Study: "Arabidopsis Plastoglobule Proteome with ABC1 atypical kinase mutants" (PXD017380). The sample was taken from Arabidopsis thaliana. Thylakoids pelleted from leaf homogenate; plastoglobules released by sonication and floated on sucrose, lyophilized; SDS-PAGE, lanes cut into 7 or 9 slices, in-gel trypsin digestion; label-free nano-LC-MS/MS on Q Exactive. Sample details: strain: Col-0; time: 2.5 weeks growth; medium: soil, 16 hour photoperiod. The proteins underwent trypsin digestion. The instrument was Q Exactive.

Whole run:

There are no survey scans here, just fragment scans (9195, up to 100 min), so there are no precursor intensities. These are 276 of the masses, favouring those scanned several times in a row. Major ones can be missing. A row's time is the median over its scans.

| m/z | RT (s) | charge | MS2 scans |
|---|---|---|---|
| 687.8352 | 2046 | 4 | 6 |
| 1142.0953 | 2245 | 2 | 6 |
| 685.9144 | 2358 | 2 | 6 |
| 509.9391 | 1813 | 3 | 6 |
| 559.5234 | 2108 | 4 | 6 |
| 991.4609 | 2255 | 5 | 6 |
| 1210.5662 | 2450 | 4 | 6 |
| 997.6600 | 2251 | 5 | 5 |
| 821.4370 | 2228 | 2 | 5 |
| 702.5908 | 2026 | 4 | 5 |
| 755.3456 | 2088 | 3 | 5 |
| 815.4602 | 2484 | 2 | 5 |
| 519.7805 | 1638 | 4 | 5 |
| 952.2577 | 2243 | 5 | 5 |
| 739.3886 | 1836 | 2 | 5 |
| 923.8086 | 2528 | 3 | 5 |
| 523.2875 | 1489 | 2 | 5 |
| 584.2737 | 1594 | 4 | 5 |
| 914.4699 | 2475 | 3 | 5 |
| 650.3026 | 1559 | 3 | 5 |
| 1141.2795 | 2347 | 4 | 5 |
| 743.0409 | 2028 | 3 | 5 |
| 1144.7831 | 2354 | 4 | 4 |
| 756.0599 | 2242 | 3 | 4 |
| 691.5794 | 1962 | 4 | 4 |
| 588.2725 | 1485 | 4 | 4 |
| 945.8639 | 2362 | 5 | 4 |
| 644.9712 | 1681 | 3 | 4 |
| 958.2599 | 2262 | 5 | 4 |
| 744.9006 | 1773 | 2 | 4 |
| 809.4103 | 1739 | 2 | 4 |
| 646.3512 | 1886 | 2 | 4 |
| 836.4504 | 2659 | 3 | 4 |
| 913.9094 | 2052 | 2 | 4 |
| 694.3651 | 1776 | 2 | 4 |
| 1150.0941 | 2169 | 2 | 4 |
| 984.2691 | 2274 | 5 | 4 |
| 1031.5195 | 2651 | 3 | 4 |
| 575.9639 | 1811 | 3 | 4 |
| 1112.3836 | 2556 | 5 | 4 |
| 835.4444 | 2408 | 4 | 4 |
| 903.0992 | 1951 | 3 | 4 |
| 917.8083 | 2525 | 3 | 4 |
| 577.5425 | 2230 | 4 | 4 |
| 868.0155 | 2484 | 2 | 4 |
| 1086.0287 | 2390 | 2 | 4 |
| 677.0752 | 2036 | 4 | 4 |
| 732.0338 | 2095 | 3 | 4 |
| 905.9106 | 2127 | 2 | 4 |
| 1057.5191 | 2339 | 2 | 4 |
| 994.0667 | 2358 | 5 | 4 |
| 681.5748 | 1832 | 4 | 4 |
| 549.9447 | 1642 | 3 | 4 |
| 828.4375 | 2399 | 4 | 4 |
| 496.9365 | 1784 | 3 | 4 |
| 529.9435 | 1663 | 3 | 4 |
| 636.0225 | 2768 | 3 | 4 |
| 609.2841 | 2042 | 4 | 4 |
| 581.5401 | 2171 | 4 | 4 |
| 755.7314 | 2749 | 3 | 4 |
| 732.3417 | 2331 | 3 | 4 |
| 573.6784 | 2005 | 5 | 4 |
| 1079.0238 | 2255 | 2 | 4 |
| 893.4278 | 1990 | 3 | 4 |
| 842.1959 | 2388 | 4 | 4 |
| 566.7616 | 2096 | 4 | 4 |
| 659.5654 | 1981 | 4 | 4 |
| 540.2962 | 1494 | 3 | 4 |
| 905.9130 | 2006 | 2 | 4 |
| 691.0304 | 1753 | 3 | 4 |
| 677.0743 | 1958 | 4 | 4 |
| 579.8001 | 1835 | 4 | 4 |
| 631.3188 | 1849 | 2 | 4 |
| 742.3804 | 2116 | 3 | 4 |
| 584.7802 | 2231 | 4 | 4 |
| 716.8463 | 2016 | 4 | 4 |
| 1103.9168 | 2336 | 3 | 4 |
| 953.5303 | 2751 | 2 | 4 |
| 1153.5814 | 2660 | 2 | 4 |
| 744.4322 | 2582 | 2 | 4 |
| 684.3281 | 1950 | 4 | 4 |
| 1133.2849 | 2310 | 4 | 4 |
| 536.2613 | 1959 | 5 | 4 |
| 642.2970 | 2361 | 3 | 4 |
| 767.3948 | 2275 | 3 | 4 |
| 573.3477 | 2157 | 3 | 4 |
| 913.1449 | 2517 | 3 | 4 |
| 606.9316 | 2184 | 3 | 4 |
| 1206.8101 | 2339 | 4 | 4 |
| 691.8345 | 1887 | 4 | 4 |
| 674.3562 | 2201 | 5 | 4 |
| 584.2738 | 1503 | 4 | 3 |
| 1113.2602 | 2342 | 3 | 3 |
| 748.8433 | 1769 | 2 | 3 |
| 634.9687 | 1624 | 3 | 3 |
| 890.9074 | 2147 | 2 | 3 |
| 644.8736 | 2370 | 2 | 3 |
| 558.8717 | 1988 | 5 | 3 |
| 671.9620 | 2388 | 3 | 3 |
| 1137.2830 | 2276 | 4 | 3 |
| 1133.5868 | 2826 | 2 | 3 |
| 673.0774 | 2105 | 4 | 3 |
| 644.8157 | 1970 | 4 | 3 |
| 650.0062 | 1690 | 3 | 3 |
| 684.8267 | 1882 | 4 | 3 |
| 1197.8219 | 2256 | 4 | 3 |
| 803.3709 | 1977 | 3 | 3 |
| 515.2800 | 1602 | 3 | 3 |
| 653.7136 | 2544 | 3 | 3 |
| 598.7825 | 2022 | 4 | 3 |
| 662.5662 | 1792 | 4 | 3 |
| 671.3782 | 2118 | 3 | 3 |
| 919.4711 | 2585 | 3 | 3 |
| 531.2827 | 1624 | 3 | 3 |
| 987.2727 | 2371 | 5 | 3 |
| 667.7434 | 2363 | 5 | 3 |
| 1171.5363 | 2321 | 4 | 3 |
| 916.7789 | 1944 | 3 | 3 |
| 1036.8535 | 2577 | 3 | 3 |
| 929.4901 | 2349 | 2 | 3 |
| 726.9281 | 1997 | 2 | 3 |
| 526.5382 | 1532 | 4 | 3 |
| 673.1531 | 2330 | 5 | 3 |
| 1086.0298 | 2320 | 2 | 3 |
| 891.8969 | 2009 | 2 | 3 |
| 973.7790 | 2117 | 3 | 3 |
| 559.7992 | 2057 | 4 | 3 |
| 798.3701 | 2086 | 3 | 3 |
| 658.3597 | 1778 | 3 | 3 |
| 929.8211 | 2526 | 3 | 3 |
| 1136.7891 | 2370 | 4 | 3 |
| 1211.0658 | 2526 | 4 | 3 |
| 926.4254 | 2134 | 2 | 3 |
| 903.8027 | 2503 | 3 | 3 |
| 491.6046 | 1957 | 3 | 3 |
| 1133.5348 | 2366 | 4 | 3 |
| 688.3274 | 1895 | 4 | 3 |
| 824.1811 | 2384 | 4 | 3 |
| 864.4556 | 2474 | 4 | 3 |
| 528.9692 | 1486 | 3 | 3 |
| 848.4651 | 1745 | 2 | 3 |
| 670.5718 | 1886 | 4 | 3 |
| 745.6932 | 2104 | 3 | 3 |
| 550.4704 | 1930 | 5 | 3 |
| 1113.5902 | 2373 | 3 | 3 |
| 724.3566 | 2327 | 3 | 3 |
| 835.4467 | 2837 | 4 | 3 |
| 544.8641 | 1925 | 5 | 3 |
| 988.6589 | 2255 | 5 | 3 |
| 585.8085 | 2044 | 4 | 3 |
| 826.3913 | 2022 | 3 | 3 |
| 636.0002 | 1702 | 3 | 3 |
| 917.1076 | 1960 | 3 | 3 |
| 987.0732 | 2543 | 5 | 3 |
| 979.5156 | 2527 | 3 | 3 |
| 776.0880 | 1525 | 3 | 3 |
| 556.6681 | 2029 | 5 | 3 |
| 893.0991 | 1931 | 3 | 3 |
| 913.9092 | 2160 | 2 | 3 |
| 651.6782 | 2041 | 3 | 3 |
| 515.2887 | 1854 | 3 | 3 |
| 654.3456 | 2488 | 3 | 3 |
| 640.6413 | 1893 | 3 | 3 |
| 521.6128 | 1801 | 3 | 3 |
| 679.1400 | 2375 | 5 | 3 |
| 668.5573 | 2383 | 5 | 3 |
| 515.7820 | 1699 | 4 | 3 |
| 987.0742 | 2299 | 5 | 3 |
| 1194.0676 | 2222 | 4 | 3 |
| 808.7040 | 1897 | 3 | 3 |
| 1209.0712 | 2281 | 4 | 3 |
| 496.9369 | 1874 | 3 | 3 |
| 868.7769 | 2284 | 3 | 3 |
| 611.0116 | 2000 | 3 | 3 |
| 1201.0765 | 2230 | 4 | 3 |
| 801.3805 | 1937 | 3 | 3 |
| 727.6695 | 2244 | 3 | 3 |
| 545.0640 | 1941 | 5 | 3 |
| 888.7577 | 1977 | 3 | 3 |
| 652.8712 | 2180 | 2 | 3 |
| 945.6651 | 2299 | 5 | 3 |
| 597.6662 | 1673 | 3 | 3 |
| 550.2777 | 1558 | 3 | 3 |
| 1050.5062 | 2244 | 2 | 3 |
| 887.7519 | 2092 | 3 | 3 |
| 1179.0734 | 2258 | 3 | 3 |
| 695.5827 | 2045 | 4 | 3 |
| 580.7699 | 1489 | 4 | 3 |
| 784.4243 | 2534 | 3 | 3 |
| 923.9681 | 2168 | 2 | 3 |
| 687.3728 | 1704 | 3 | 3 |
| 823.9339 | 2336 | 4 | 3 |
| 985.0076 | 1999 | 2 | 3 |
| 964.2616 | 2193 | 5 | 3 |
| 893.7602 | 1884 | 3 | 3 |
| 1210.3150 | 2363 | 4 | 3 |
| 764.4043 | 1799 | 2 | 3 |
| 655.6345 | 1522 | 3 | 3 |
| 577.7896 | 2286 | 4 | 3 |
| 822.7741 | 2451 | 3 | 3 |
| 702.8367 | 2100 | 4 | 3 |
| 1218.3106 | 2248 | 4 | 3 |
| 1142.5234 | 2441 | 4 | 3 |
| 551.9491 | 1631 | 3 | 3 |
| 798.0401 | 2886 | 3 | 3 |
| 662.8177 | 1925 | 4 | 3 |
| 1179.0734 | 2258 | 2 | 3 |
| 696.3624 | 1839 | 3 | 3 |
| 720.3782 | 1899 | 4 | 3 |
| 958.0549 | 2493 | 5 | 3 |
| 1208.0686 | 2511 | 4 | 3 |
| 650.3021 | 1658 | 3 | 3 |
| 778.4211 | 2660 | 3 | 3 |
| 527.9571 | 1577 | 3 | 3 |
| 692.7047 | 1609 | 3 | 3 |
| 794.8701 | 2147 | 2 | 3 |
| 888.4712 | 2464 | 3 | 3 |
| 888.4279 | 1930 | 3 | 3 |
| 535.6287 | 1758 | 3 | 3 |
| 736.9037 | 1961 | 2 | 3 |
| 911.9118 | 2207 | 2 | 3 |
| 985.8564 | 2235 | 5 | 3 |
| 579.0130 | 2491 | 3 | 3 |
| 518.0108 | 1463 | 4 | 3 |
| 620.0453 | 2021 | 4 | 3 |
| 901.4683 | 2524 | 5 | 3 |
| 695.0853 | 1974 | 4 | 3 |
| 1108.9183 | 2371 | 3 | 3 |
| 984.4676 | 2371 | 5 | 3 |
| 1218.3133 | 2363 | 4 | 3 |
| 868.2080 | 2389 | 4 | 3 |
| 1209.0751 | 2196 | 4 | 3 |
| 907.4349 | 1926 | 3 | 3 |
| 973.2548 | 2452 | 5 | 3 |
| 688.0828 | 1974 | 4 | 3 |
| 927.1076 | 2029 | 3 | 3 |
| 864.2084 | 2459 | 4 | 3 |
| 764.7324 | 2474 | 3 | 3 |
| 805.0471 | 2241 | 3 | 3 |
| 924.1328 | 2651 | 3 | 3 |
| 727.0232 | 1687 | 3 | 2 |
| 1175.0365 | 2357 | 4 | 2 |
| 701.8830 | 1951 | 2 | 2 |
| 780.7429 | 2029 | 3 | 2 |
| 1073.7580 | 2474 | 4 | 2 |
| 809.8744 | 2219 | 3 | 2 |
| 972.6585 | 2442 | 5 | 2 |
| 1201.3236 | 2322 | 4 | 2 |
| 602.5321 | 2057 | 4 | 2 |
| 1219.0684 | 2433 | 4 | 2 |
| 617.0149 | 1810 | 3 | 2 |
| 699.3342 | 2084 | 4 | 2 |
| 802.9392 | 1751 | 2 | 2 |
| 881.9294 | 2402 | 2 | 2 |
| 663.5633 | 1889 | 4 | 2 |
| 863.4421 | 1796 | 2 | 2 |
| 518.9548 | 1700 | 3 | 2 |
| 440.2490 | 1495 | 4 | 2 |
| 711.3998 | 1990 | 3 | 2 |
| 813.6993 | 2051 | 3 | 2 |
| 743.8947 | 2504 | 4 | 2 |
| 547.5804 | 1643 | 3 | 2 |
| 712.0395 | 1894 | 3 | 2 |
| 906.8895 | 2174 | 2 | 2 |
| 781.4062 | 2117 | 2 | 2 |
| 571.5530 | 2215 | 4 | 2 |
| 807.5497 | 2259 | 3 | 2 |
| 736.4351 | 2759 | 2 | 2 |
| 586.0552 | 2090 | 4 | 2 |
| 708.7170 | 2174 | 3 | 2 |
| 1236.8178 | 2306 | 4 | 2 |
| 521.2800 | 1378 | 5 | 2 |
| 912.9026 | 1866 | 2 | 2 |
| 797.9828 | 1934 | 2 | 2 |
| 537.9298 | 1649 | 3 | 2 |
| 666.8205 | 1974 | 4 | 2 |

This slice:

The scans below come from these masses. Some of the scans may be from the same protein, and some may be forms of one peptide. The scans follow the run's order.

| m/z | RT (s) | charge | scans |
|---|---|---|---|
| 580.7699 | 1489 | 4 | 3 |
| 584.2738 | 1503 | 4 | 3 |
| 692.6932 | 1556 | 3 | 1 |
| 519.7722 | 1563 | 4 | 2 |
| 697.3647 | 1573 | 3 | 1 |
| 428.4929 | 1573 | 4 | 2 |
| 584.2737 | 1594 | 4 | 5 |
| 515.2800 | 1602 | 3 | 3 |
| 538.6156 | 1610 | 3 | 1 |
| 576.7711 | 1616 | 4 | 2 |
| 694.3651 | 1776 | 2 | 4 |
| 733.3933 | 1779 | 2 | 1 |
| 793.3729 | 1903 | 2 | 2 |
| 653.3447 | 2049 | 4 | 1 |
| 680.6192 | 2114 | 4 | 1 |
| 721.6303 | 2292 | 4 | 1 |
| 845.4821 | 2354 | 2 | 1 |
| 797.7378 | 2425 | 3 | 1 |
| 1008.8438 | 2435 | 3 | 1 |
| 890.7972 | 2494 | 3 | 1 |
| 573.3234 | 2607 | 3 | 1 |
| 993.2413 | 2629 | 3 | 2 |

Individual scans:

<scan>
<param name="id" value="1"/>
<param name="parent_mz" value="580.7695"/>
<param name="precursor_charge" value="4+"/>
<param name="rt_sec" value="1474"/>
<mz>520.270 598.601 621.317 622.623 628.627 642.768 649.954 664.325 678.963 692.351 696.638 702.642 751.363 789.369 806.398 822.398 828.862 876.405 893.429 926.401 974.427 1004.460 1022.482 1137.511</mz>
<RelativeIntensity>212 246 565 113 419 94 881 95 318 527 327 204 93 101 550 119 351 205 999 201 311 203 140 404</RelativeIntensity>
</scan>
Annotated peaks: {"893.429": "y8", "649.954": "y18³⁺", "621.317": "y5", "806.398": "y7", "692.351": "y6", "1137.511": "y10", "828.862": "y15²⁺", "678.963": "y19³⁺", "974.427": "y18²⁺", "598.601": "y16³⁺", "520.270": "y4", "876.405": "y8-NH3", "702.642": "y20³⁺", "1004.460": "y9-H2O", "1022.482": "y9", "789.369": "y7-NH3"}
First choice: TIASPGHGIM(ox)AMDESNATC(cam)GKR - toss-up, 60%; alternatively TIASPGHGIMAM(ox)DESNATC(cam)GKR - long shot, 35%
The fragments leave the site open.
From: Fructose-bisphosphate aldolase 1, chloroplastic (FBA1, Q9SJU4)

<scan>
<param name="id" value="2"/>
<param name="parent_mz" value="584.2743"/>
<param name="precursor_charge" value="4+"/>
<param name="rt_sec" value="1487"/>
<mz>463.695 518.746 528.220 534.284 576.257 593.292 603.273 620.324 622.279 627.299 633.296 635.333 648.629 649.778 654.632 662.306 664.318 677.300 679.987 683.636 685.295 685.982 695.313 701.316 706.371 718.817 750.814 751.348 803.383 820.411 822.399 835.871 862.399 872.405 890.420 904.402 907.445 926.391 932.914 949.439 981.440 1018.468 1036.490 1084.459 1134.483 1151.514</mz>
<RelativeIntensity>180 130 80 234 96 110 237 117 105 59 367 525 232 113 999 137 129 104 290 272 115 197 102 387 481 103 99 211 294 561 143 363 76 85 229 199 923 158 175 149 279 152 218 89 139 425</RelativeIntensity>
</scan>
Annotated peaks: {"654.632": "y18³⁺", "907.445": "y8", "820.411": "y7", "635.333": "y5", "706.371": "y6", "1151.514": "y10", "835.871": "y15²⁺", "803.383": "y7-NH3", "981.440": "y18²⁺", "683.636": "y19³⁺", "603.273": "y16³⁺", "534.284": "y4", "890.420": "y8-NH3", "1036.490": "y9", "904.402": "y16²⁺", "932.914": "y17²⁺", "1018.468": "y9-H2O", "949.439": "y18-CH4SO²⁺", "1134.483": "y10-NH3", "518.746": "y9²⁺", "622.279": "y17³⁺", "677.300": "y12²⁺", "718.817": "y13-CH4SO²⁺", "750.814": "y13²⁺", "576.257": "y10²⁺", "872.405": "y16-CH4SO²⁺"}
First choice: TIASPGHGIM(ox)AMDESNATC(cam)GK(me)R - toss-up, 50%; alternatively TIASPGHGIMAM(ox)DESNATC(cam)GK(me)R - long shot, 35%
The fragments leave the site open.
From: Fructose-bisphosphate aldolase 1, chloroplastic (FBA1, Q9SJU4)

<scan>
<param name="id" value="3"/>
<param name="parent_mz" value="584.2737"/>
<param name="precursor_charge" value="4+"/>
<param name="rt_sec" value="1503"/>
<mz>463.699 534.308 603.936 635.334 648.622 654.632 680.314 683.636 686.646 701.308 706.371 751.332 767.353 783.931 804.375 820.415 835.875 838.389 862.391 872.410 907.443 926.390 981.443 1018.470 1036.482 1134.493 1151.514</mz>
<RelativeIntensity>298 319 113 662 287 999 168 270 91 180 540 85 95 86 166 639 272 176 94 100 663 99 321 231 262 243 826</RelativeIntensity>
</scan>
Annotated peaks: {"654.632": "y18³⁺", "1151.514": "y10", "907.443": "y8", "635.334": "y5", "820.415": "y7", "706.371": "y6", "981.443": "y18²⁺", "835.875": "y15²⁺", "683.636": "y19³⁺", "1036.482": "y9", "1134.493": "y10-NH3", "1018.470": "y9-H2O"}
First choice: TIASPGHGIM(ox)AMDESNATC(cam)GK(me)R - long shot, 30%
From: Fructose-bisphosphate aldolase 1, chloroplastic (FBA1, Q9SJU4), if the peptide is right

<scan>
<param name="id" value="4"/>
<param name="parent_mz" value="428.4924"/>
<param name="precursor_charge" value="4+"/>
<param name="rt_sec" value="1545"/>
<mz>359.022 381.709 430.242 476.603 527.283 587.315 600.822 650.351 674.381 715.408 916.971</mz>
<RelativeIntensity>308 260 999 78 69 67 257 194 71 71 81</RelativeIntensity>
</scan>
Annotated peaks: {"430.242": "y8²⁺", "381.709": "y7²⁺", "600.822": "y11²⁺", "650.351": "y12²⁺", "476.603": "y13³⁺", "715.408": "b7", "527.283": "y10²⁺"}
First choice: (ac)-AGIKVFGHPASTATRR - very likely, 90%
From: Glutathione S-transferase F6 (GSTF6, P42760) (or a close relative)

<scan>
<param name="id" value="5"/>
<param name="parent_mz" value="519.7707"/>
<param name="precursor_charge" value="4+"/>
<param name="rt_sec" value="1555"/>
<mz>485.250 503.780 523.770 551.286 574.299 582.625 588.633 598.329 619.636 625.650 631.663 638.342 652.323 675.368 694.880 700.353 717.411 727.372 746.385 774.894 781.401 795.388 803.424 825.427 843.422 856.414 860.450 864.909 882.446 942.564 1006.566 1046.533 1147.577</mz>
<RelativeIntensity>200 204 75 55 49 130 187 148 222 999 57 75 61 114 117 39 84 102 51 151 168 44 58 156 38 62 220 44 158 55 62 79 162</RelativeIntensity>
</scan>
Annotated peaks: {"860.450": "y8", "588.633": "y15³⁺", "1147.577": "y10", "882.446": "y15²⁺", "825.427": "y14²⁺", "774.894": "y13²⁺", "694.880": "y12²⁺", "1046.533": "y9", "638.342": "y11²⁺", "523.770": "y9²⁺", "803.424": "y7", "574.299": "y10²⁺", "843.422": "y8-NH3"}
First choice: ALQNTC(cam)LKTWGGKEENVK - near certain, 99%
From: Fructose-bisphosphate aldolase 1, chloroplastic (FBA1, Q9SJU4)

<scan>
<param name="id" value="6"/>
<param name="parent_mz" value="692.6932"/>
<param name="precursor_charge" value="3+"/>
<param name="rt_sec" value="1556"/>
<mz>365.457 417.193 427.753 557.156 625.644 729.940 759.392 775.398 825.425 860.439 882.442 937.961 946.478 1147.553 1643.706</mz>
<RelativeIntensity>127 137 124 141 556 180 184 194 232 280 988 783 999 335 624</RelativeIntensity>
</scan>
Same neutral mass as scan 5, at another charge and at about the same time. Recurring here: that scan's y8, y10, y14²⁺ and y15²⁺.
Annotated peaks: {"946.478": "y16²⁺", "882.442": "y15²⁺", "937.961": "y16-NH3²⁺", "1147.553": "y10", "860.439": "y8", "825.425": "y14²⁺"}
First choice: ALQNTC(cam)LKTWGGKEENVK - very likely, 90%
From: Fructose-bisphosphate aldolase 1, chloroplastic (FBA1, Q9SJU4)

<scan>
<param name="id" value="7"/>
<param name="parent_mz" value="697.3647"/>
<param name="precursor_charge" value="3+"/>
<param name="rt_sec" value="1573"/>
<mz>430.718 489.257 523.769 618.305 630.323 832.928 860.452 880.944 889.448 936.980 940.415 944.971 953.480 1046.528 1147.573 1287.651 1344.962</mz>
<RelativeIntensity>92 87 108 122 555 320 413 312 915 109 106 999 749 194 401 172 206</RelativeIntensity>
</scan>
Annotated peaks: {"944.971": "y16-NH3²⁺", "889.448": "y15²⁺", "953.480": "y16²⁺", "860.452": "y8", "1147.573": "y10", "880.944": "y15-NH3²⁺", "1046.528": "y9", "1287.651": "b11", "618.305": "y5", "523.769": "y9²⁺"}
First choice: ALQNTC(cam)LK(me)TWGGKEENVK - long shot, 35%
From: Fructose-bisphosphate aldolase 1, chloroplastic (FBA1, Q9SJU4), if the peptide is right

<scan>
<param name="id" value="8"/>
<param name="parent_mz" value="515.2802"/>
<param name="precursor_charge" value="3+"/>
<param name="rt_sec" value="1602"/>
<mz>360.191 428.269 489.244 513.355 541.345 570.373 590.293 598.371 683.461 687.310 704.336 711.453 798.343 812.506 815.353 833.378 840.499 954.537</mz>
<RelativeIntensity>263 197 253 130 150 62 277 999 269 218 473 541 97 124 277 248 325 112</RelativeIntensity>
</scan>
Annotated peaks: {"598.371": "b6", "711.453": "b7", "704.336": "y6", "840.499": "b8", "590.293": "y5", "683.461": "a7", "489.244": "y4", "833.378": "y7", "687.310": "y6-NH3", "428.269": "b4", "541.345": "b5", "513.355": "a5", "812.506": "a8", "954.537": "b9", "570.373": "a6"}
First choice: RLASIGLENTEANR - near certain, 99%
From: Fructose-bisphosphate aldolase 1, chloroplastic (FBA1, Q9SJU4)

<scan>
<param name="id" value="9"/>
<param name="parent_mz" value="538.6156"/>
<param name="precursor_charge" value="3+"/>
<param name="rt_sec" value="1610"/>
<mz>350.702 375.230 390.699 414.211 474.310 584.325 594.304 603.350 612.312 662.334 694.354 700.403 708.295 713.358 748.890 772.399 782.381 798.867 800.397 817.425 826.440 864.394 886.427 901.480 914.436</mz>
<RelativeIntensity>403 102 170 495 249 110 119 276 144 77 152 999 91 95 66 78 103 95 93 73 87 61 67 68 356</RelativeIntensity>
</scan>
Annotated peaks: {"700.403": "y6", "414.211": "b3", "350.702": "y6²⁺", "914.436": "b8", "603.350": "y5", "474.310": "y4", "612.312": "b5", "594.304": "b5-H2O", "782.381": "b7-H2O", "375.230": "y3", "713.358": "b6", "800.397": "b7", "772.399": "a7", "901.480": "y8"}
First choice: (ac)-RTNPTTSNPEVSIR - near certain, 99%
From: ATP synthase subunit beta, chloroplastic (atpB, P19366)

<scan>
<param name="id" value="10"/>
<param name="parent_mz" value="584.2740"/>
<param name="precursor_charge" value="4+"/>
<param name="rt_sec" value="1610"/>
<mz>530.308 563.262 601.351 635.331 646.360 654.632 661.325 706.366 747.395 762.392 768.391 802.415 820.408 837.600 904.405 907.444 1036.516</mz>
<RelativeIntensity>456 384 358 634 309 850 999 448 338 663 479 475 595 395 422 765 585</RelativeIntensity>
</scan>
Annotated peaks: {"654.632": "y18³⁺", "907.444": "y8", "635.331": "y5", "820.408": "y7", "1036.516": "b11", "706.366": "y6", "904.405": "y16²⁺"}
First choice: TIASPGHGIMAM(ox)DESNATC(cam)GK(me)R - long shot, 15%; alternatively TIASPGHGIM(ox)AMDESNATC(cam)GK(me)R - long shot, 10%; alternatively TIASP(ox)GHGIMAMDESNATC(cam)GK(me)R - long shot, 10%
The fragments leave the site open.
From: Fructose-bisphosphate aldolase 1, chloroplastic (FBA1, Q9SJU4), if the peptide is right

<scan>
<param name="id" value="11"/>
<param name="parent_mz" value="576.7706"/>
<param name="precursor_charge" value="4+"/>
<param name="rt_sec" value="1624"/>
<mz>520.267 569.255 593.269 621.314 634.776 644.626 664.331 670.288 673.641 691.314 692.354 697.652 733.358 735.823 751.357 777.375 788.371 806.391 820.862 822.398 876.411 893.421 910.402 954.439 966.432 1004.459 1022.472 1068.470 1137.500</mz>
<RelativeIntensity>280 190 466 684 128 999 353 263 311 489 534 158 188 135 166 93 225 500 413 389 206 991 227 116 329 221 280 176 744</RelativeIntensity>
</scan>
Annotated peaks: {"644.626": "y18³⁺", "893.421": "y8", "1137.500": "y10", "621.314": "y5", "692.354": "y6", "806.391": "y7", "593.269": "y16³⁺", "820.862": "y15²⁺", "664.331": "b7", "966.432": "y18²⁺", "673.641": "y19³⁺", "520.267": "y4", "1022.472": "y9", "670.288": "y12²⁺", "788.371": "y7-H2O", "1004.459": "y9-H2O", "876.411": "y8-NH3", "569.255": "y10²⁺", "735.823": "y13²⁺", "634.776": "y11²⁺"}
First choice: TIASPGHGIMAMDESNATC(cam)GKR - near certain, 99%
From: Fructose-bisphosphate aldolase 1, chloroplastic (FBA1, Q9SJU4)

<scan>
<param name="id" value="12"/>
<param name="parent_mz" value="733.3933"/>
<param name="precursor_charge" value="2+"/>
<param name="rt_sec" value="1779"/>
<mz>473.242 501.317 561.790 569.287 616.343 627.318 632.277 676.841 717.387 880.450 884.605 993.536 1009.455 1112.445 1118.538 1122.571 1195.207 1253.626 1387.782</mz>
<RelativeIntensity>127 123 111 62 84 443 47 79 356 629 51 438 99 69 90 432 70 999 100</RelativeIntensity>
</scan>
Annotated peaks: {"1253.626": "y10", "880.450": "y7", "627.318": "y10²⁺", "993.536": "y8", "1122.571": "y9", "717.387": "y6", "473.242": "b4", "501.317": "y4", "561.790": "y9²⁺", "616.343": "y5", "676.841": "y11²⁺"}
First choice: IVMELYTDKTPR - near certain, 99%
From: Peptidyl-prolyl cis-trans isomerase CYP18-3 (CYP18-3, P34790)

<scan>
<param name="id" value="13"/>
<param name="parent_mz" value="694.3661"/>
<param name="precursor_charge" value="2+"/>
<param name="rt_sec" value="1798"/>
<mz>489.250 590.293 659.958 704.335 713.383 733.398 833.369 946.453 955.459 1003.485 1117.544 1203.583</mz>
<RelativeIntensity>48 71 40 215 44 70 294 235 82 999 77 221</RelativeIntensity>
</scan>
Relative to scan 8, this peptide measures about 156.10 Da lighter. Recurring here: scan 8's y4, y5, y6 and y7.
Annotated peaks: {"1003.485": "y9", "833.369": "y7", "946.453": "y8", "1203.583": "y11", "704.335": "y6", "590.293": "y5", "489.250": "y4"}
First choice: LASIGLENTEANR - near certain, 99%
From: Fructose-bisphosphate aldolase 1, chloroplastic (FBA1, Q9SJU4)

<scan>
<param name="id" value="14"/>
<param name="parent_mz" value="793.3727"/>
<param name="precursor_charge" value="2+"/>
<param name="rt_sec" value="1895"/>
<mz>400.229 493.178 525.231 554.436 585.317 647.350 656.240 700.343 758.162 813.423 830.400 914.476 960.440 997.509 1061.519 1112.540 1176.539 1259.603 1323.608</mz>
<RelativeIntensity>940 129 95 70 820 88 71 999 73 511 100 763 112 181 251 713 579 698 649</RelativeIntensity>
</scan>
Annotated peaks: {"700.343": "y7", "400.229": "y4", "585.317": "y6", "914.476": "y9", "1112.540": "y11-CH4SO", "1259.603": "y12-CH4SO", "1323.608": "y12", "1176.539": "y11", "813.423": "y8", "1061.519": "y10", "997.509": "y10-CH4SO", "525.231": "b4"}
First choice: VYFDM(ox)TIDGQPAGR - near certain, 99%
From: Peptidyl-prolyl cis-trans isomerase CYP18-3 (CYP18-3, P34790)

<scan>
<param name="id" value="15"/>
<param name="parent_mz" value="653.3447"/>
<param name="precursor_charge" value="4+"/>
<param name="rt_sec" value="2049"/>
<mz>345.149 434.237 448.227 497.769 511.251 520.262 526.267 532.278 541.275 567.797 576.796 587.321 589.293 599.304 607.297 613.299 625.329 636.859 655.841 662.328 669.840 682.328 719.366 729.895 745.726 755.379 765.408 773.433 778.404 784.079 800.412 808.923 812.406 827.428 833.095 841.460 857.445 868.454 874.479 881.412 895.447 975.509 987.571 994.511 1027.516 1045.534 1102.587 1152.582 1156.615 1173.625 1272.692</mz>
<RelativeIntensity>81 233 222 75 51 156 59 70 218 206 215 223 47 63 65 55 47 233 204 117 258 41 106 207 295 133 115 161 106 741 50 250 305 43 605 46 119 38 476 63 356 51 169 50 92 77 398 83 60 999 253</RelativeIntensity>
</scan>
Annotated peaks: {"1173.625": "y11", "784.079": "y21³⁺", "833.095": "y22³⁺", "874.479": "y8", "1102.587": "y10", "895.447": "b7", "812.406": "b14²⁺", "745.726": "y20³⁺", "669.840": "b11²⁺", "1272.692": "y12", "808.923": "y15²⁺", "636.859": "y12²⁺", "587.321": "y11²⁺", "448.227": "b7²⁺", "541.275": "b9²⁺", "576.796": "b10²⁺", "729.895": "y13²⁺", "567.797": "b10-H2O²⁺", "987.571": "y9", "773.433": "y7", "520.262": "int ERPH", "857.445": "y8-NH3", "765.408": "y14²⁺", "719.366": "b12²⁺", "1152.582": "b10", "532.278": "b9-H2O²⁺", "1156.615": "y11-NH3", "975.509": "y18²⁺", "800.412": "y15-NH3²⁺", "994.511": "b8"}
First choice: LFDERPHVSAWVADITSRPSAQK - near certain, 99%
From: Glutathione S-transferase F6 (GSTF6, P42760)

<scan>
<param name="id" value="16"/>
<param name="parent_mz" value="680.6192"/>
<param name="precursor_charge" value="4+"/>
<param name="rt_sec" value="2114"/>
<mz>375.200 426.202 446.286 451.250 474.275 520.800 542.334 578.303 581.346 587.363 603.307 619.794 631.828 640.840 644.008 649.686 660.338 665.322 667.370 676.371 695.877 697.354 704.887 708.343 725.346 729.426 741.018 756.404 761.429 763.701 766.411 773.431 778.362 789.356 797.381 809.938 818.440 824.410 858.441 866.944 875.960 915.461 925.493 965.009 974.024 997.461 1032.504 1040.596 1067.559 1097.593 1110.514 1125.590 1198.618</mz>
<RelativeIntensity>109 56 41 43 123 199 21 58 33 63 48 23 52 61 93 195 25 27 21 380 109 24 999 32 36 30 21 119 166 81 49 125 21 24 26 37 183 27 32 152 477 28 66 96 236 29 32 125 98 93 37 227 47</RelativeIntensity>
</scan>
Annotated peaks: {"704.887": "y13²⁺", "875.960": "y16²⁺", "676.371": "y12²⁺", "974.024": "y18²⁺", "520.800": "y9²⁺", "649.686": "y18³⁺", "818.440": "y15²⁺", "761.429": "y14²⁺", "866.944": "y16-H2O²⁺", "773.431": "b7", "1040.596": "y9", "474.275": "b4", "756.404": "b7-NH3", "695.877": "y13-H2O²⁺", "375.200": "b3", "1067.559": "b10-NH3", "965.009": "y18-H2O²⁺", "925.493": "y17²⁺", "587.363": "b5", "578.303": "y10²⁺", "426.202": "int PVDN", "766.411": "y7-NH3", "1198.618": "b11", "451.250": "y12³⁺", "809.938": "y15-NH3²⁺", "581.346": "y5", "858.441": "b24³⁺", "667.370": "y12-H2O²⁺"}
First choice: IFNVLGEPVDNLGPVDTRTTSPIHK - near certain, 99%
From: ATP synthase subunit beta, chloroplastic (atpB, P19366)

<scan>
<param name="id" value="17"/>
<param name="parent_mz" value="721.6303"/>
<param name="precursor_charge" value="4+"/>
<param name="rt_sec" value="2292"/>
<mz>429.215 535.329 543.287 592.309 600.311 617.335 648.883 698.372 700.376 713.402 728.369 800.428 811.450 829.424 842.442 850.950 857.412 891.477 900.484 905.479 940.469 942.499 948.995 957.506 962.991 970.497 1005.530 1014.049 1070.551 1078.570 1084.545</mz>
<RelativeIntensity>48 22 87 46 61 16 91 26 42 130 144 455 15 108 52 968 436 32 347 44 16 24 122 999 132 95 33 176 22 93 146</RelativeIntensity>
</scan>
Annotated peaks: {"957.506": "y16²⁺", "850.950": "y14²⁺", "800.428": "y13²⁺", "857.412": "b8", "900.484": "y15²⁺", "1014.049": "y17²⁺", "1084.545": "b10", "728.369": "b7", "713.402": "y12²⁺", "948.995": "y16-NH3²⁺", "829.424": "a8", "970.497": "b9", "1078.570": "y18²⁺", "648.883": "y11²⁺", "543.287": "b5", "600.311": "b6", "842.442": "y14-NH3²⁺", "429.215": "b8²⁺", "592.309": "b11²⁺", "700.376": "a7", "1005.530": "y17-NH3²⁺", "891.477": "y15-H2O²⁺", "698.372": "y6-NH3", "942.499": "a9", "811.450": "y7-NH3"}
First choice: GRDTLGQEINVTC(pam)EVQQLLGNNRVR - toss-up, 40%
From: ATP synthase subunit beta, chloroplastic (atpB, P19366), if the peptide is right

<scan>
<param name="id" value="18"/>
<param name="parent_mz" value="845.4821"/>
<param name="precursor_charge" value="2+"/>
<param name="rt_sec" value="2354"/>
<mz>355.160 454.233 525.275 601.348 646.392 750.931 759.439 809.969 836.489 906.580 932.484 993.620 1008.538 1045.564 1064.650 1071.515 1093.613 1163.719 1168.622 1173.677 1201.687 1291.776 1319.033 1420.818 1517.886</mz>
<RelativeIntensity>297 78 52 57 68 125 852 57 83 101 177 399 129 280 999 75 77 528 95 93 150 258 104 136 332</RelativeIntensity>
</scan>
Annotated peaks: {"1064.650": "y9", "759.439": "y13²⁺", "1163.719": "y10", "993.620": "y8", "1517.886": "y13", "355.160": "int PEQ", "1291.776": "y11", "1420.818": "y12", "750.931": "y13-NH3²⁺", "906.580": "y7", "454.233": "int PEQV", "646.392": "y11²⁺", "809.969": "y14²⁺"}
First choice: ATPEQVASYTLKLLR - near certain, 99%
From: Fructose-bisphosphate aldolase 1, chloroplastic (FBA1, Q9SJU4)

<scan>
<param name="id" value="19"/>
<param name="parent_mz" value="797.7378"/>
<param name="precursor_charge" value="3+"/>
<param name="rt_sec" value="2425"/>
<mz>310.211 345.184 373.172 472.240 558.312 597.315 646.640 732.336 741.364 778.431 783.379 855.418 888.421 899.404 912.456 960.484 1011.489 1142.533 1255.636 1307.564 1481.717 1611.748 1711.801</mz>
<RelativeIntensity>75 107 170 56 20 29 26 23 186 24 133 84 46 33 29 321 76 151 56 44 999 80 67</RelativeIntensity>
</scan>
Annotated peaks: {"1481.717": "y13", "960.484": "y17²⁺", "741.364": "y13²⁺", "373.172": "b4", "1142.533": "y10", "783.379": "y7", "855.418": "y15²⁺", "1011.489": "y9", "472.240": "b5", "597.315": "y5"}
First choice: DSGLVPIVEPEIMLDGEHGIDR - very likely, 90%
From: Fructose-bisphosphate aldolase 1, chloroplastic (FBA1, Q9SJU4)

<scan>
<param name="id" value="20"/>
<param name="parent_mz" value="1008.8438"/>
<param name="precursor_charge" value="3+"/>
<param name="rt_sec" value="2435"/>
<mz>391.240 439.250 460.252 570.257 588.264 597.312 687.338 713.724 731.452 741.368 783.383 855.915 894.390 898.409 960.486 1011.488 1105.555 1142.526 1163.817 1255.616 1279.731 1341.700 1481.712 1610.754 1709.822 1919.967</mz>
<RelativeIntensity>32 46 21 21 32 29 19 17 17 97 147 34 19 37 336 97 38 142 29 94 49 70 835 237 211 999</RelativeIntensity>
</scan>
Compared with scan 19, this peptide measures about 633.32 Da heavier. Recurring here: scan 19's y5, y7, y9, y10, y13, y13²⁺ and y17²⁺. Moved by the same mass: that scan's b5 to 1105.555 (b11 here).
Annotated peaks: {"1919.967": "y17", "1481.712": "y13", "960.486": "y17²⁺", "1610.754": "y14", "1709.822": "y15", "783.383": "y7", "1142.526": "y10", "1011.488": "y9", "741.368": "y13²⁺", "1255.616": "y11", "1105.555": "b11", "898.409": "y8", "597.312": "y5", "460.252": "y4"}
First choice: YAAISQDSGLVPIVEPEIMLDGEHGIDR - very likely, 90%
From: Fructose-bisphosphate aldolase 1, chloroplastic (FBA1, Q9SJU4)

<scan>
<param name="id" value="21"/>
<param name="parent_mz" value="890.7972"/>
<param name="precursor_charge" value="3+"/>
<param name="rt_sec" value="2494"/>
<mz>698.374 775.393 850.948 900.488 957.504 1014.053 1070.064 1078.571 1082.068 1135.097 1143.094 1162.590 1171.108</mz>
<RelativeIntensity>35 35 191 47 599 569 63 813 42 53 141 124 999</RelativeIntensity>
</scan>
Annotated peaks: {"1171.108": "y20²⁺", "1078.571": "y18²⁺", "957.504": "y16²⁺", "1014.053": "y17²⁺", "850.948": "y14²⁺", "1162.590": "y20-NH3²⁺", "1070.064": "y18-NH3²⁺", "900.488": "y15²⁺"}
First choice: DTLGQEINVTC(cam)EVQQLLGNNR(me)VR - long shot, 20%; alternatively DTLGQEINVTC(cam)E(me)VQQLLGNNRVR - long shot, 15%
The fragments leave the site open.
From: ATP synthase subunit beta, chloroplastic (atpB, P19366), if the peptide is right

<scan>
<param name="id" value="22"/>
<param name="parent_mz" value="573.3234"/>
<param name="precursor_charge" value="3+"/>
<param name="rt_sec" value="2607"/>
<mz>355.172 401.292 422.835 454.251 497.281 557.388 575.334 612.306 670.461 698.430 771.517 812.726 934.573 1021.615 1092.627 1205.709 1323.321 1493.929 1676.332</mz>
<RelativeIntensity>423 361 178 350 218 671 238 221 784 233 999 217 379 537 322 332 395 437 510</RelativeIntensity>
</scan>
Against scan 18, the neutral mass is about 28.00 Da heavier. Shifted by that mass: that scan's y7 to 934.573, y8 to 1021.615, y9 to 1092.627.
Annotated peaks: {"771.517": "y6", "670.461": "y5", "557.388": "y4", "1021.615": "y8", "934.573": "y7", "401.292": "y3", "1092.627": "y9", "612.306": "int PEQVAS"}
First choice: ATPEQVASYTLK(fo)LLR - very likely, 90%
From: Fructose-bisphosphate aldolase 1, chloroplastic (FBA1, Q9SJU4)

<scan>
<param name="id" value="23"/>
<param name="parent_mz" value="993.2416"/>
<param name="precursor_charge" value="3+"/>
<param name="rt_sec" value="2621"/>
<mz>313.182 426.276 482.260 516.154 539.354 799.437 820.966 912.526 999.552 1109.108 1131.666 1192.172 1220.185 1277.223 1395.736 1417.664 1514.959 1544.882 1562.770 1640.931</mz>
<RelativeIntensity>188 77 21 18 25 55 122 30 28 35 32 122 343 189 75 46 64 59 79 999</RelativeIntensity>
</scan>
Annotated peaks: {"1640.931": "y15", "1220.185": "y23²⁺", "313.182": "b3", "820.966": "y15²⁺", "426.276": "b4", "539.354": "b5"}
First choice: IAQIIGPVLDVAFPPGKMPNIYNALVVK - toss-up, 60%
From: ATP synthase subunit beta, chloroplastic (atpB, P19366), if the peptide is right

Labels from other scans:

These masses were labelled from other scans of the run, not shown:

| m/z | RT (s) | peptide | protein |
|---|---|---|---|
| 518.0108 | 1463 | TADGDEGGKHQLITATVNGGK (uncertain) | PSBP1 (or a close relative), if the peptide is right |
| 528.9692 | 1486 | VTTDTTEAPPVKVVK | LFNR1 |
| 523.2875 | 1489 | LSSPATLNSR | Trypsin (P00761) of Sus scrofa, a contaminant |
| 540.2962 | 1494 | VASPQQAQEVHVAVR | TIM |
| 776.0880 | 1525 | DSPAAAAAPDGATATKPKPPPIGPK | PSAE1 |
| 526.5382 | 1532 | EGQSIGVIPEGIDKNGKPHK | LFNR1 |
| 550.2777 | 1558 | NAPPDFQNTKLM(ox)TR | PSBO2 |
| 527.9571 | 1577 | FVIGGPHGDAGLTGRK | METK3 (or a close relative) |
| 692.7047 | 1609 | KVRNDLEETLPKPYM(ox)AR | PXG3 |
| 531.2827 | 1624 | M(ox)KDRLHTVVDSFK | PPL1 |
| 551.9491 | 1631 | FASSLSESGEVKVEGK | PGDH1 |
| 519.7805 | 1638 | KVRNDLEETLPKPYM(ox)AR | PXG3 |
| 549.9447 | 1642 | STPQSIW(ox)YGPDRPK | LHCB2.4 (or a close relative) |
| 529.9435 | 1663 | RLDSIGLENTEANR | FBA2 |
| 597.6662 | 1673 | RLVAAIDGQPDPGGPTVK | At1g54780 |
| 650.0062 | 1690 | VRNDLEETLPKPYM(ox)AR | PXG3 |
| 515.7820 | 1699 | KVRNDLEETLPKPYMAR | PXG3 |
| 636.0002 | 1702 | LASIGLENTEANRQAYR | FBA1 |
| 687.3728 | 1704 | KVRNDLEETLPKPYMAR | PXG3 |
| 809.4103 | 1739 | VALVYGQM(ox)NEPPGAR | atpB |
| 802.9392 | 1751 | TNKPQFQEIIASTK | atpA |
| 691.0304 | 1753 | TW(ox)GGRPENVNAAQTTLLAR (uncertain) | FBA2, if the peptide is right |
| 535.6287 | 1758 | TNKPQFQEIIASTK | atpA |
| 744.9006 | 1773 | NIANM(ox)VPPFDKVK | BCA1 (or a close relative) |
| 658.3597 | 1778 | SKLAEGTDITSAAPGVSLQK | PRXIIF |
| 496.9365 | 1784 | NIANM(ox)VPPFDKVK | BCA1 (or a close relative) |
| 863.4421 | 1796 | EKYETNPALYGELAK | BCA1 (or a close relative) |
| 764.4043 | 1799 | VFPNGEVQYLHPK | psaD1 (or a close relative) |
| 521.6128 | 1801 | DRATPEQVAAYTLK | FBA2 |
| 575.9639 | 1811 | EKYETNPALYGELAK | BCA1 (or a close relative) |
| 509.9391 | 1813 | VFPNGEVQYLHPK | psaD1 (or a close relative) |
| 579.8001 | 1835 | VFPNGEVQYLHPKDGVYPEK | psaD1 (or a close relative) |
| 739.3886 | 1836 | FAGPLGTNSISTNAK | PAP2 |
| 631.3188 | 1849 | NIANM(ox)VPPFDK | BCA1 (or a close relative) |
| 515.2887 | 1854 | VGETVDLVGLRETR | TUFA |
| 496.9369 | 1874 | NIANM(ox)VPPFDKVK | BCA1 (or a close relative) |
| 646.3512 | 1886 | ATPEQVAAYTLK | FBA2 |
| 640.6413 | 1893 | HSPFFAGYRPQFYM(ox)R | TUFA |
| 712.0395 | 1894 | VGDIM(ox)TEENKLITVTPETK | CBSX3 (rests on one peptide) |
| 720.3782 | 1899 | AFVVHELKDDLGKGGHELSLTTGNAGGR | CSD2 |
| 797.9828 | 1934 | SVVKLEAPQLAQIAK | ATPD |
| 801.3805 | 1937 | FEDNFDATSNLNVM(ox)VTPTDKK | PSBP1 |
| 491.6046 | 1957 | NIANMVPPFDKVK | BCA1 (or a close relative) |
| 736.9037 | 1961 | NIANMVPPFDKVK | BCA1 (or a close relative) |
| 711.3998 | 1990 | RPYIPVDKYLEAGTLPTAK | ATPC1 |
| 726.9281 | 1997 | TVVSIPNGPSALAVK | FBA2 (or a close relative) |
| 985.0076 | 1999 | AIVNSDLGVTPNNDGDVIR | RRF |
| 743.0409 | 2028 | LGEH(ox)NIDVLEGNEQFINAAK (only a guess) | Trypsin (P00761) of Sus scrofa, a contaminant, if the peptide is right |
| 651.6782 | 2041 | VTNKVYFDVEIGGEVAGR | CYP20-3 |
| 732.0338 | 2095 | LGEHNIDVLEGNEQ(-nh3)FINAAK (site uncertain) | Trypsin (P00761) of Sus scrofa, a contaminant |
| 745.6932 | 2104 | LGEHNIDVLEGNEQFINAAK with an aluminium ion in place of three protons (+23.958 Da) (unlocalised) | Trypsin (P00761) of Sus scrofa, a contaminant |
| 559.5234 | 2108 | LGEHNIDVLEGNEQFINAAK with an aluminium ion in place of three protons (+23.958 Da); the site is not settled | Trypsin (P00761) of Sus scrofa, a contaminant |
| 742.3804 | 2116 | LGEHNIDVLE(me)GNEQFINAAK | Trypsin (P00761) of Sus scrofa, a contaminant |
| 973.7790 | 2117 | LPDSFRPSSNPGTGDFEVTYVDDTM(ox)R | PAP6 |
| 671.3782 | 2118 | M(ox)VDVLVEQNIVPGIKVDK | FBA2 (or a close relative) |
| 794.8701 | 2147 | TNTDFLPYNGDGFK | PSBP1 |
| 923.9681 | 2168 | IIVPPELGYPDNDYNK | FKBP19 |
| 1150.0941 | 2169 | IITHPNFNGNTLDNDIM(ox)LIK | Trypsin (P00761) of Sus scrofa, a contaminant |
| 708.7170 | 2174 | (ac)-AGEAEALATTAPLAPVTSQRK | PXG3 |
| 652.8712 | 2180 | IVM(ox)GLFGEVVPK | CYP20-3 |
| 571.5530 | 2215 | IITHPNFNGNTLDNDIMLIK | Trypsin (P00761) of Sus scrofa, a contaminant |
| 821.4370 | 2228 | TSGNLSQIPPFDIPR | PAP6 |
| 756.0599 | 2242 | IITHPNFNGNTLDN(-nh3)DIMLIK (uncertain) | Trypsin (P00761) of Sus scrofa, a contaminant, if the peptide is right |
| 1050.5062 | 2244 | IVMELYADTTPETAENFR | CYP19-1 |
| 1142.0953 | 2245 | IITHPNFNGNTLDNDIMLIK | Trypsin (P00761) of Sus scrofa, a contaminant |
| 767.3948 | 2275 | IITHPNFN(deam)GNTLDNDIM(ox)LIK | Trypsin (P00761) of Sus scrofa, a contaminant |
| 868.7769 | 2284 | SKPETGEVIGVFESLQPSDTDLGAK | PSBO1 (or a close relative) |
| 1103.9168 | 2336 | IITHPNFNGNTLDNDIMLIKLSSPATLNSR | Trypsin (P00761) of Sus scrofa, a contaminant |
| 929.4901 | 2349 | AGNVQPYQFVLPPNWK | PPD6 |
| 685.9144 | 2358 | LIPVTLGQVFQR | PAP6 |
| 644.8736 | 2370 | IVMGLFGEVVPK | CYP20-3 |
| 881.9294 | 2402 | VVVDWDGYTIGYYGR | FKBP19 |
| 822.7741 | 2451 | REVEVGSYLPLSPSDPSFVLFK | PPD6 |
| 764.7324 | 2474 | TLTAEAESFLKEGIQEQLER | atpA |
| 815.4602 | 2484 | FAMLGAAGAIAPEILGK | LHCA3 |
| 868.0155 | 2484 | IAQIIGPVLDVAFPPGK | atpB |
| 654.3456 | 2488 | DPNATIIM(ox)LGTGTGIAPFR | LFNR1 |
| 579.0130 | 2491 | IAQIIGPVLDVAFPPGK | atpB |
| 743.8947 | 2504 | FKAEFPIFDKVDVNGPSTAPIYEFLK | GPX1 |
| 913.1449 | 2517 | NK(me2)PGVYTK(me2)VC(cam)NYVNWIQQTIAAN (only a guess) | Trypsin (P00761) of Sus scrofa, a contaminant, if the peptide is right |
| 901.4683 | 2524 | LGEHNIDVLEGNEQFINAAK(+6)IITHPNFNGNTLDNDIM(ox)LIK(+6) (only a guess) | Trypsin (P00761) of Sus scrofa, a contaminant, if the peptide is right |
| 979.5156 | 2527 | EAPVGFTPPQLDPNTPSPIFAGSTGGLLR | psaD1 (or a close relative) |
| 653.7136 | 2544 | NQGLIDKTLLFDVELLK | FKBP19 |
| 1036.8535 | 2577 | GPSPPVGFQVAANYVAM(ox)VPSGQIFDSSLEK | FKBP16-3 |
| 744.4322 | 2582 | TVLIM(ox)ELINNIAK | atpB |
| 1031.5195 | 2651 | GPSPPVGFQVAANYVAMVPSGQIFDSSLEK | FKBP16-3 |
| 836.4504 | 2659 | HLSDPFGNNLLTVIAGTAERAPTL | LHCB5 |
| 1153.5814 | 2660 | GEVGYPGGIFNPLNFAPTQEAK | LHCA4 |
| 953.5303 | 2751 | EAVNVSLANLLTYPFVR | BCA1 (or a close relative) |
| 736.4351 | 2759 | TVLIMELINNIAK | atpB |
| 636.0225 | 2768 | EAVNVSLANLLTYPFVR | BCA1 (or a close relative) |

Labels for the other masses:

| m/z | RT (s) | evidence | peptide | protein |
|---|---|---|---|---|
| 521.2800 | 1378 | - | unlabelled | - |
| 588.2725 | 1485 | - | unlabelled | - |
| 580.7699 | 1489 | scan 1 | TIASPGHGIM(ox)AMDESNATC(cam)GKR (site uncertain) | FBA1 |
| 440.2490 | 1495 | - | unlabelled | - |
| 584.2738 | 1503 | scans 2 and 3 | TIASPGHGIM(ox)AMDESNATC(cam)GK(me)R (site uncertain) | FBA1 |
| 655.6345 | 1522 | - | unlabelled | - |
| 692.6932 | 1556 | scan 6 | ALQNTC(cam)LKTWGGKEENVK | FBA1 |
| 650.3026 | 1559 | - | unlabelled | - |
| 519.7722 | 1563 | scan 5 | ALQNTC(cam)LKTWGGKEENVK | FBA1 |
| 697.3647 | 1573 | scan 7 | ALQNTC(cam)LK(me)TWGGKEENVK (only a guess) | FBA1, if the peptide is right |
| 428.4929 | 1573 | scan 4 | (ac)-AGIKVFGHPASTATRR | GSTF6 (or a close relative) |
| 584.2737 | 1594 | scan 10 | TIASPGHGIMAM(ox)DESNATC(cam)GK(me)R (only a guess) | FBA1, if the peptide is right |
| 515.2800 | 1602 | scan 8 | RLASIGLENTEANR | FBA1 |
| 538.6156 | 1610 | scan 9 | (ac)-RTNPTTSNPEVSIR | atpB |
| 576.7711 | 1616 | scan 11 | TIASPGHGIMAMDESNATC(cam)GKR | FBA1 |
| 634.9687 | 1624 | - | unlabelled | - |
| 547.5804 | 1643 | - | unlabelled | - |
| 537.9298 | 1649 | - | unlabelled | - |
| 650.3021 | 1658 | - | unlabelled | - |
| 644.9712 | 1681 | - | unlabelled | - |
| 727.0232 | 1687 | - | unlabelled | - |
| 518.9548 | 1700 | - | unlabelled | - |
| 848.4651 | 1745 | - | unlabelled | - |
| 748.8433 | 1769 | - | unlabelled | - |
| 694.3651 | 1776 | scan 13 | LASIGLENTEANR | FBA1 |
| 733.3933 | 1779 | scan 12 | IVMELYTDKTPR | CYP18-3 |
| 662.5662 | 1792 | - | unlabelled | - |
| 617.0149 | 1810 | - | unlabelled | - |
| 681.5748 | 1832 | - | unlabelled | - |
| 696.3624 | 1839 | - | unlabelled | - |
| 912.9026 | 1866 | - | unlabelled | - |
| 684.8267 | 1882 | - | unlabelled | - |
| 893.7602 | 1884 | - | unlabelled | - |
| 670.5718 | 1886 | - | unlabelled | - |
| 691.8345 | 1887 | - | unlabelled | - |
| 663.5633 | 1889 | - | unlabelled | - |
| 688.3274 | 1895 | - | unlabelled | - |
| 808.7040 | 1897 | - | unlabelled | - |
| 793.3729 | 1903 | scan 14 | VYFDM(ox)TIDGQPAGR | CYP18-3 |
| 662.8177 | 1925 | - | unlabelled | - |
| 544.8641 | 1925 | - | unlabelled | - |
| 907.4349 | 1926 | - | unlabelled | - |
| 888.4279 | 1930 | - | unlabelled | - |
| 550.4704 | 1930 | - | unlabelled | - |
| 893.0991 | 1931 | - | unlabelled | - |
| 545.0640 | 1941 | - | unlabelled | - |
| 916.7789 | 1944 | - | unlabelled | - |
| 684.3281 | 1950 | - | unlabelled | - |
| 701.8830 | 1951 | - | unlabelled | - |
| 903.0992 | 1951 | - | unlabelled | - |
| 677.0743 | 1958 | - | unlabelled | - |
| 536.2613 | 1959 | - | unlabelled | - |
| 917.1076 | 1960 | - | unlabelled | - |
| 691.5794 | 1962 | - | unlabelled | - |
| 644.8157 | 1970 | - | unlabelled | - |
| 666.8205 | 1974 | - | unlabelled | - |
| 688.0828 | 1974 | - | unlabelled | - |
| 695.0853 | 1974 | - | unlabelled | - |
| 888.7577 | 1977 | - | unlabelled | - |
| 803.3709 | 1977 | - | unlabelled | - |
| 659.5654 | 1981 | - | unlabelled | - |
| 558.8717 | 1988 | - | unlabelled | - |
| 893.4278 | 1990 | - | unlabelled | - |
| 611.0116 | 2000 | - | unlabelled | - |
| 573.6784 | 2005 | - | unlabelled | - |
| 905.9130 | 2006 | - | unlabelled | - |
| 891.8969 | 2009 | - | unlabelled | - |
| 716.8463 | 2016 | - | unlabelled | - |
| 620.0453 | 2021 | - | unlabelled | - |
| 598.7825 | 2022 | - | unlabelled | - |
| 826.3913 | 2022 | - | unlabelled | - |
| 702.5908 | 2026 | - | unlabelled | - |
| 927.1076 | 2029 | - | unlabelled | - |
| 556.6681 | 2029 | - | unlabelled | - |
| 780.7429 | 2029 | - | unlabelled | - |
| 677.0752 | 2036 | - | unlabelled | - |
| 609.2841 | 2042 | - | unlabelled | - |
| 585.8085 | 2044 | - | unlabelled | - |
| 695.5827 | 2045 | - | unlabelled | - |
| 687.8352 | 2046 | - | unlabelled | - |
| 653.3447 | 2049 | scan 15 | LFDERPHVSAWVADITSRPSAQK | GSTF6 |
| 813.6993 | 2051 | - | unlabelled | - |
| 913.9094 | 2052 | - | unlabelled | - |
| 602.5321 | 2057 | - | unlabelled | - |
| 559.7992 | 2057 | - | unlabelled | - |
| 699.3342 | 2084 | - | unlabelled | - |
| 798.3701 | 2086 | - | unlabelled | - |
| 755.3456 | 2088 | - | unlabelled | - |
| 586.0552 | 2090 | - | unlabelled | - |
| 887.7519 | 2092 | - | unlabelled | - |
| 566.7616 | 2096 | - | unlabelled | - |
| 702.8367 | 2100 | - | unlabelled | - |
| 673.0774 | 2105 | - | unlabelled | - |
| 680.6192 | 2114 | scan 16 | IFNVLGEPVDNLGPVDTRTTSPIHK | atpB |
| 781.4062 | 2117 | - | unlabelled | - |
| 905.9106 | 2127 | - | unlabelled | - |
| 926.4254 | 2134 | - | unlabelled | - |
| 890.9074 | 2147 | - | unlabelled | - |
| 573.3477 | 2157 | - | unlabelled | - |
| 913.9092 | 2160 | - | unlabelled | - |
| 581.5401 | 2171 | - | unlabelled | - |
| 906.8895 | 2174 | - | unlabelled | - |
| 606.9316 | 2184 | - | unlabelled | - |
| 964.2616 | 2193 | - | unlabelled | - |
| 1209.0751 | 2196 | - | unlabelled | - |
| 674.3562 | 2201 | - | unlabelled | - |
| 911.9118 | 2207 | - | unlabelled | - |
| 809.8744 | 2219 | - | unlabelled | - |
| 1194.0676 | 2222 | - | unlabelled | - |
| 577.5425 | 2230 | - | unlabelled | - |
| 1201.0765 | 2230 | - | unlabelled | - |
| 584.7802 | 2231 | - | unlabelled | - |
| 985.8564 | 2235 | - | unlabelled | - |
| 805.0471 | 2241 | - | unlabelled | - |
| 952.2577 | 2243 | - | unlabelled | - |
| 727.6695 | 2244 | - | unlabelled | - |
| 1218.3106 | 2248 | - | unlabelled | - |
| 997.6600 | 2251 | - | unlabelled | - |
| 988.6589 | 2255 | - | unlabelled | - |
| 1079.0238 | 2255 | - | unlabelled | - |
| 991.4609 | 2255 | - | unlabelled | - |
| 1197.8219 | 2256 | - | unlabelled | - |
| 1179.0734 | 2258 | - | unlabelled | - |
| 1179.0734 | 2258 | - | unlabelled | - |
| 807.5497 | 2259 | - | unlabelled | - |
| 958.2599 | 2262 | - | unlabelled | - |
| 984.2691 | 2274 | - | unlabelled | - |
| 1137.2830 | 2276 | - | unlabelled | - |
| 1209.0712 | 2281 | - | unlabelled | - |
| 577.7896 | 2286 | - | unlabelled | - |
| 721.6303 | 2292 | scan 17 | GRDTLGQEINVTC(pam)EVQQLLGNNRVR (only a guess) | atpB, if the peptide is right |
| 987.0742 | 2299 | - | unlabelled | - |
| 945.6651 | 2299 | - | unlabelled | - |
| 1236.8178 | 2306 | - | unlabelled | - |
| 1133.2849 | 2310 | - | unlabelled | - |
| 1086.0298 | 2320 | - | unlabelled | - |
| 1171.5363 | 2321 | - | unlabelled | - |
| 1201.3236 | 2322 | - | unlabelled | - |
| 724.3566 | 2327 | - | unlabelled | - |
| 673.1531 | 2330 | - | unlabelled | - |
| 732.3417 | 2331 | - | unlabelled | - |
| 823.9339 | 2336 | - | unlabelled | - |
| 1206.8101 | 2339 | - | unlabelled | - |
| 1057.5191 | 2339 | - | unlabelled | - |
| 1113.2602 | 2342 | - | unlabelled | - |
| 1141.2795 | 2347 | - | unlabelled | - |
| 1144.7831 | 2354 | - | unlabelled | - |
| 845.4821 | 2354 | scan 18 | ATPEQVASYTLKLLR | FBA1 |
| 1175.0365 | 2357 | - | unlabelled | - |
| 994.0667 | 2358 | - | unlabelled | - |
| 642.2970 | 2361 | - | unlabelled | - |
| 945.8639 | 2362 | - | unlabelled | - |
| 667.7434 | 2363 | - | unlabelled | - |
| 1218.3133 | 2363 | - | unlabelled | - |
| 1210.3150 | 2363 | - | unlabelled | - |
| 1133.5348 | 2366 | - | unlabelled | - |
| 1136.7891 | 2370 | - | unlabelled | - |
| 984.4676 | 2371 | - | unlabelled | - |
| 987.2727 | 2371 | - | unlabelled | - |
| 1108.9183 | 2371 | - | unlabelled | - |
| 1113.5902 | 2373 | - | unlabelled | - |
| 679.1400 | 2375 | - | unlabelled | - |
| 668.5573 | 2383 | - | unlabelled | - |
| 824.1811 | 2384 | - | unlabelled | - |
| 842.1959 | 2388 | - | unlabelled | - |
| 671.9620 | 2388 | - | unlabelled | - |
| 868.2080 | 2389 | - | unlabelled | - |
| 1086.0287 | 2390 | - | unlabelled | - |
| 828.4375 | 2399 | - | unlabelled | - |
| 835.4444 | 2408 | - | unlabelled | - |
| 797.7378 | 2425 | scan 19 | DSGLVPIVEPEIMLDGEHGIDR | FBA1 |
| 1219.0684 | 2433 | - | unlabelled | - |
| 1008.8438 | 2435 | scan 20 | YAAISQDSGLVPIVEPEIMLDGEHGIDR | FBA1 |
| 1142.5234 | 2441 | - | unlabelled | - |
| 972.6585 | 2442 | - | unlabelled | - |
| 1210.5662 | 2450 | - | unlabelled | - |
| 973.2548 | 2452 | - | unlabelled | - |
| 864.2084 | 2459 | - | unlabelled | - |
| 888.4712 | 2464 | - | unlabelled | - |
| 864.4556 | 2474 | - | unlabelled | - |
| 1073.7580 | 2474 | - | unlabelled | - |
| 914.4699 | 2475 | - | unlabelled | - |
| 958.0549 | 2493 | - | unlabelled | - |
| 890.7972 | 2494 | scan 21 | DTLGQEINVTC(cam)EVQQLLGNNR(me)VR (only a guess) | atpB, if the peptide is right |
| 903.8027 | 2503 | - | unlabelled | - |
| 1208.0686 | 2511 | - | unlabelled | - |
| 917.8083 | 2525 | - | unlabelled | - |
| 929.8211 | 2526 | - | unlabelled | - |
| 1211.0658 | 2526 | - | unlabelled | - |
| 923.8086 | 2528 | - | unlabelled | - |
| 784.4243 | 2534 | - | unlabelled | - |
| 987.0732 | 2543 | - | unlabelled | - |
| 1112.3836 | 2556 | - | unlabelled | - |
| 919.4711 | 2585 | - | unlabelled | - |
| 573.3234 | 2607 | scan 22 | ATPEQVASYTLK(fo)LLR | FBA1 |
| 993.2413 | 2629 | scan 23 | IAQIIGPVLDVAFPPGKMPNIYNALVVK (uncertain) | atpB, if the peptide is right |
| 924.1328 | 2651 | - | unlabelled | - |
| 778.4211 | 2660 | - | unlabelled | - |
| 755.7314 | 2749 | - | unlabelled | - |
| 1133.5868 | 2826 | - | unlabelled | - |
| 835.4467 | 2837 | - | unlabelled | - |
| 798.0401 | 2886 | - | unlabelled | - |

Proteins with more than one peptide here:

- Scans 1, 2, 5, 6, 8, 11, 13, 18, 19, 20 and 22: 7 peptides of Fructose-bisphosphate aldolase 1, chloroplastic (FBA1, Q9SJU4). These scans cover residues 62-96, 212-239, 282-296 and 341-358 of its 399 residues. Scans 3, 7 and 10 may belong here too.
- Scans 4 and 15: 2 peptides of Glutathione S-transferase F6 (GSTF6, P42760). These scans cover residues 2-17 and 184-206 of its 208 residues. 1 of the peptides could also come from a close relative.
- Scans 9 and 16: 2 peptides of ATP synthase subunit beta, chloroplastic (atpB, P19366). These scans cover residues 2-15 and 110-134 of its 498 residues. Scans 17, 21 and 23 may belong here too.
- Scans 12 and 14: 2 peptides of Peptidyl-prolyl cis-trans isomerase CYP18-3 (CYP18-3, P34790). These scans cover residues 6-31 of its 172 residues.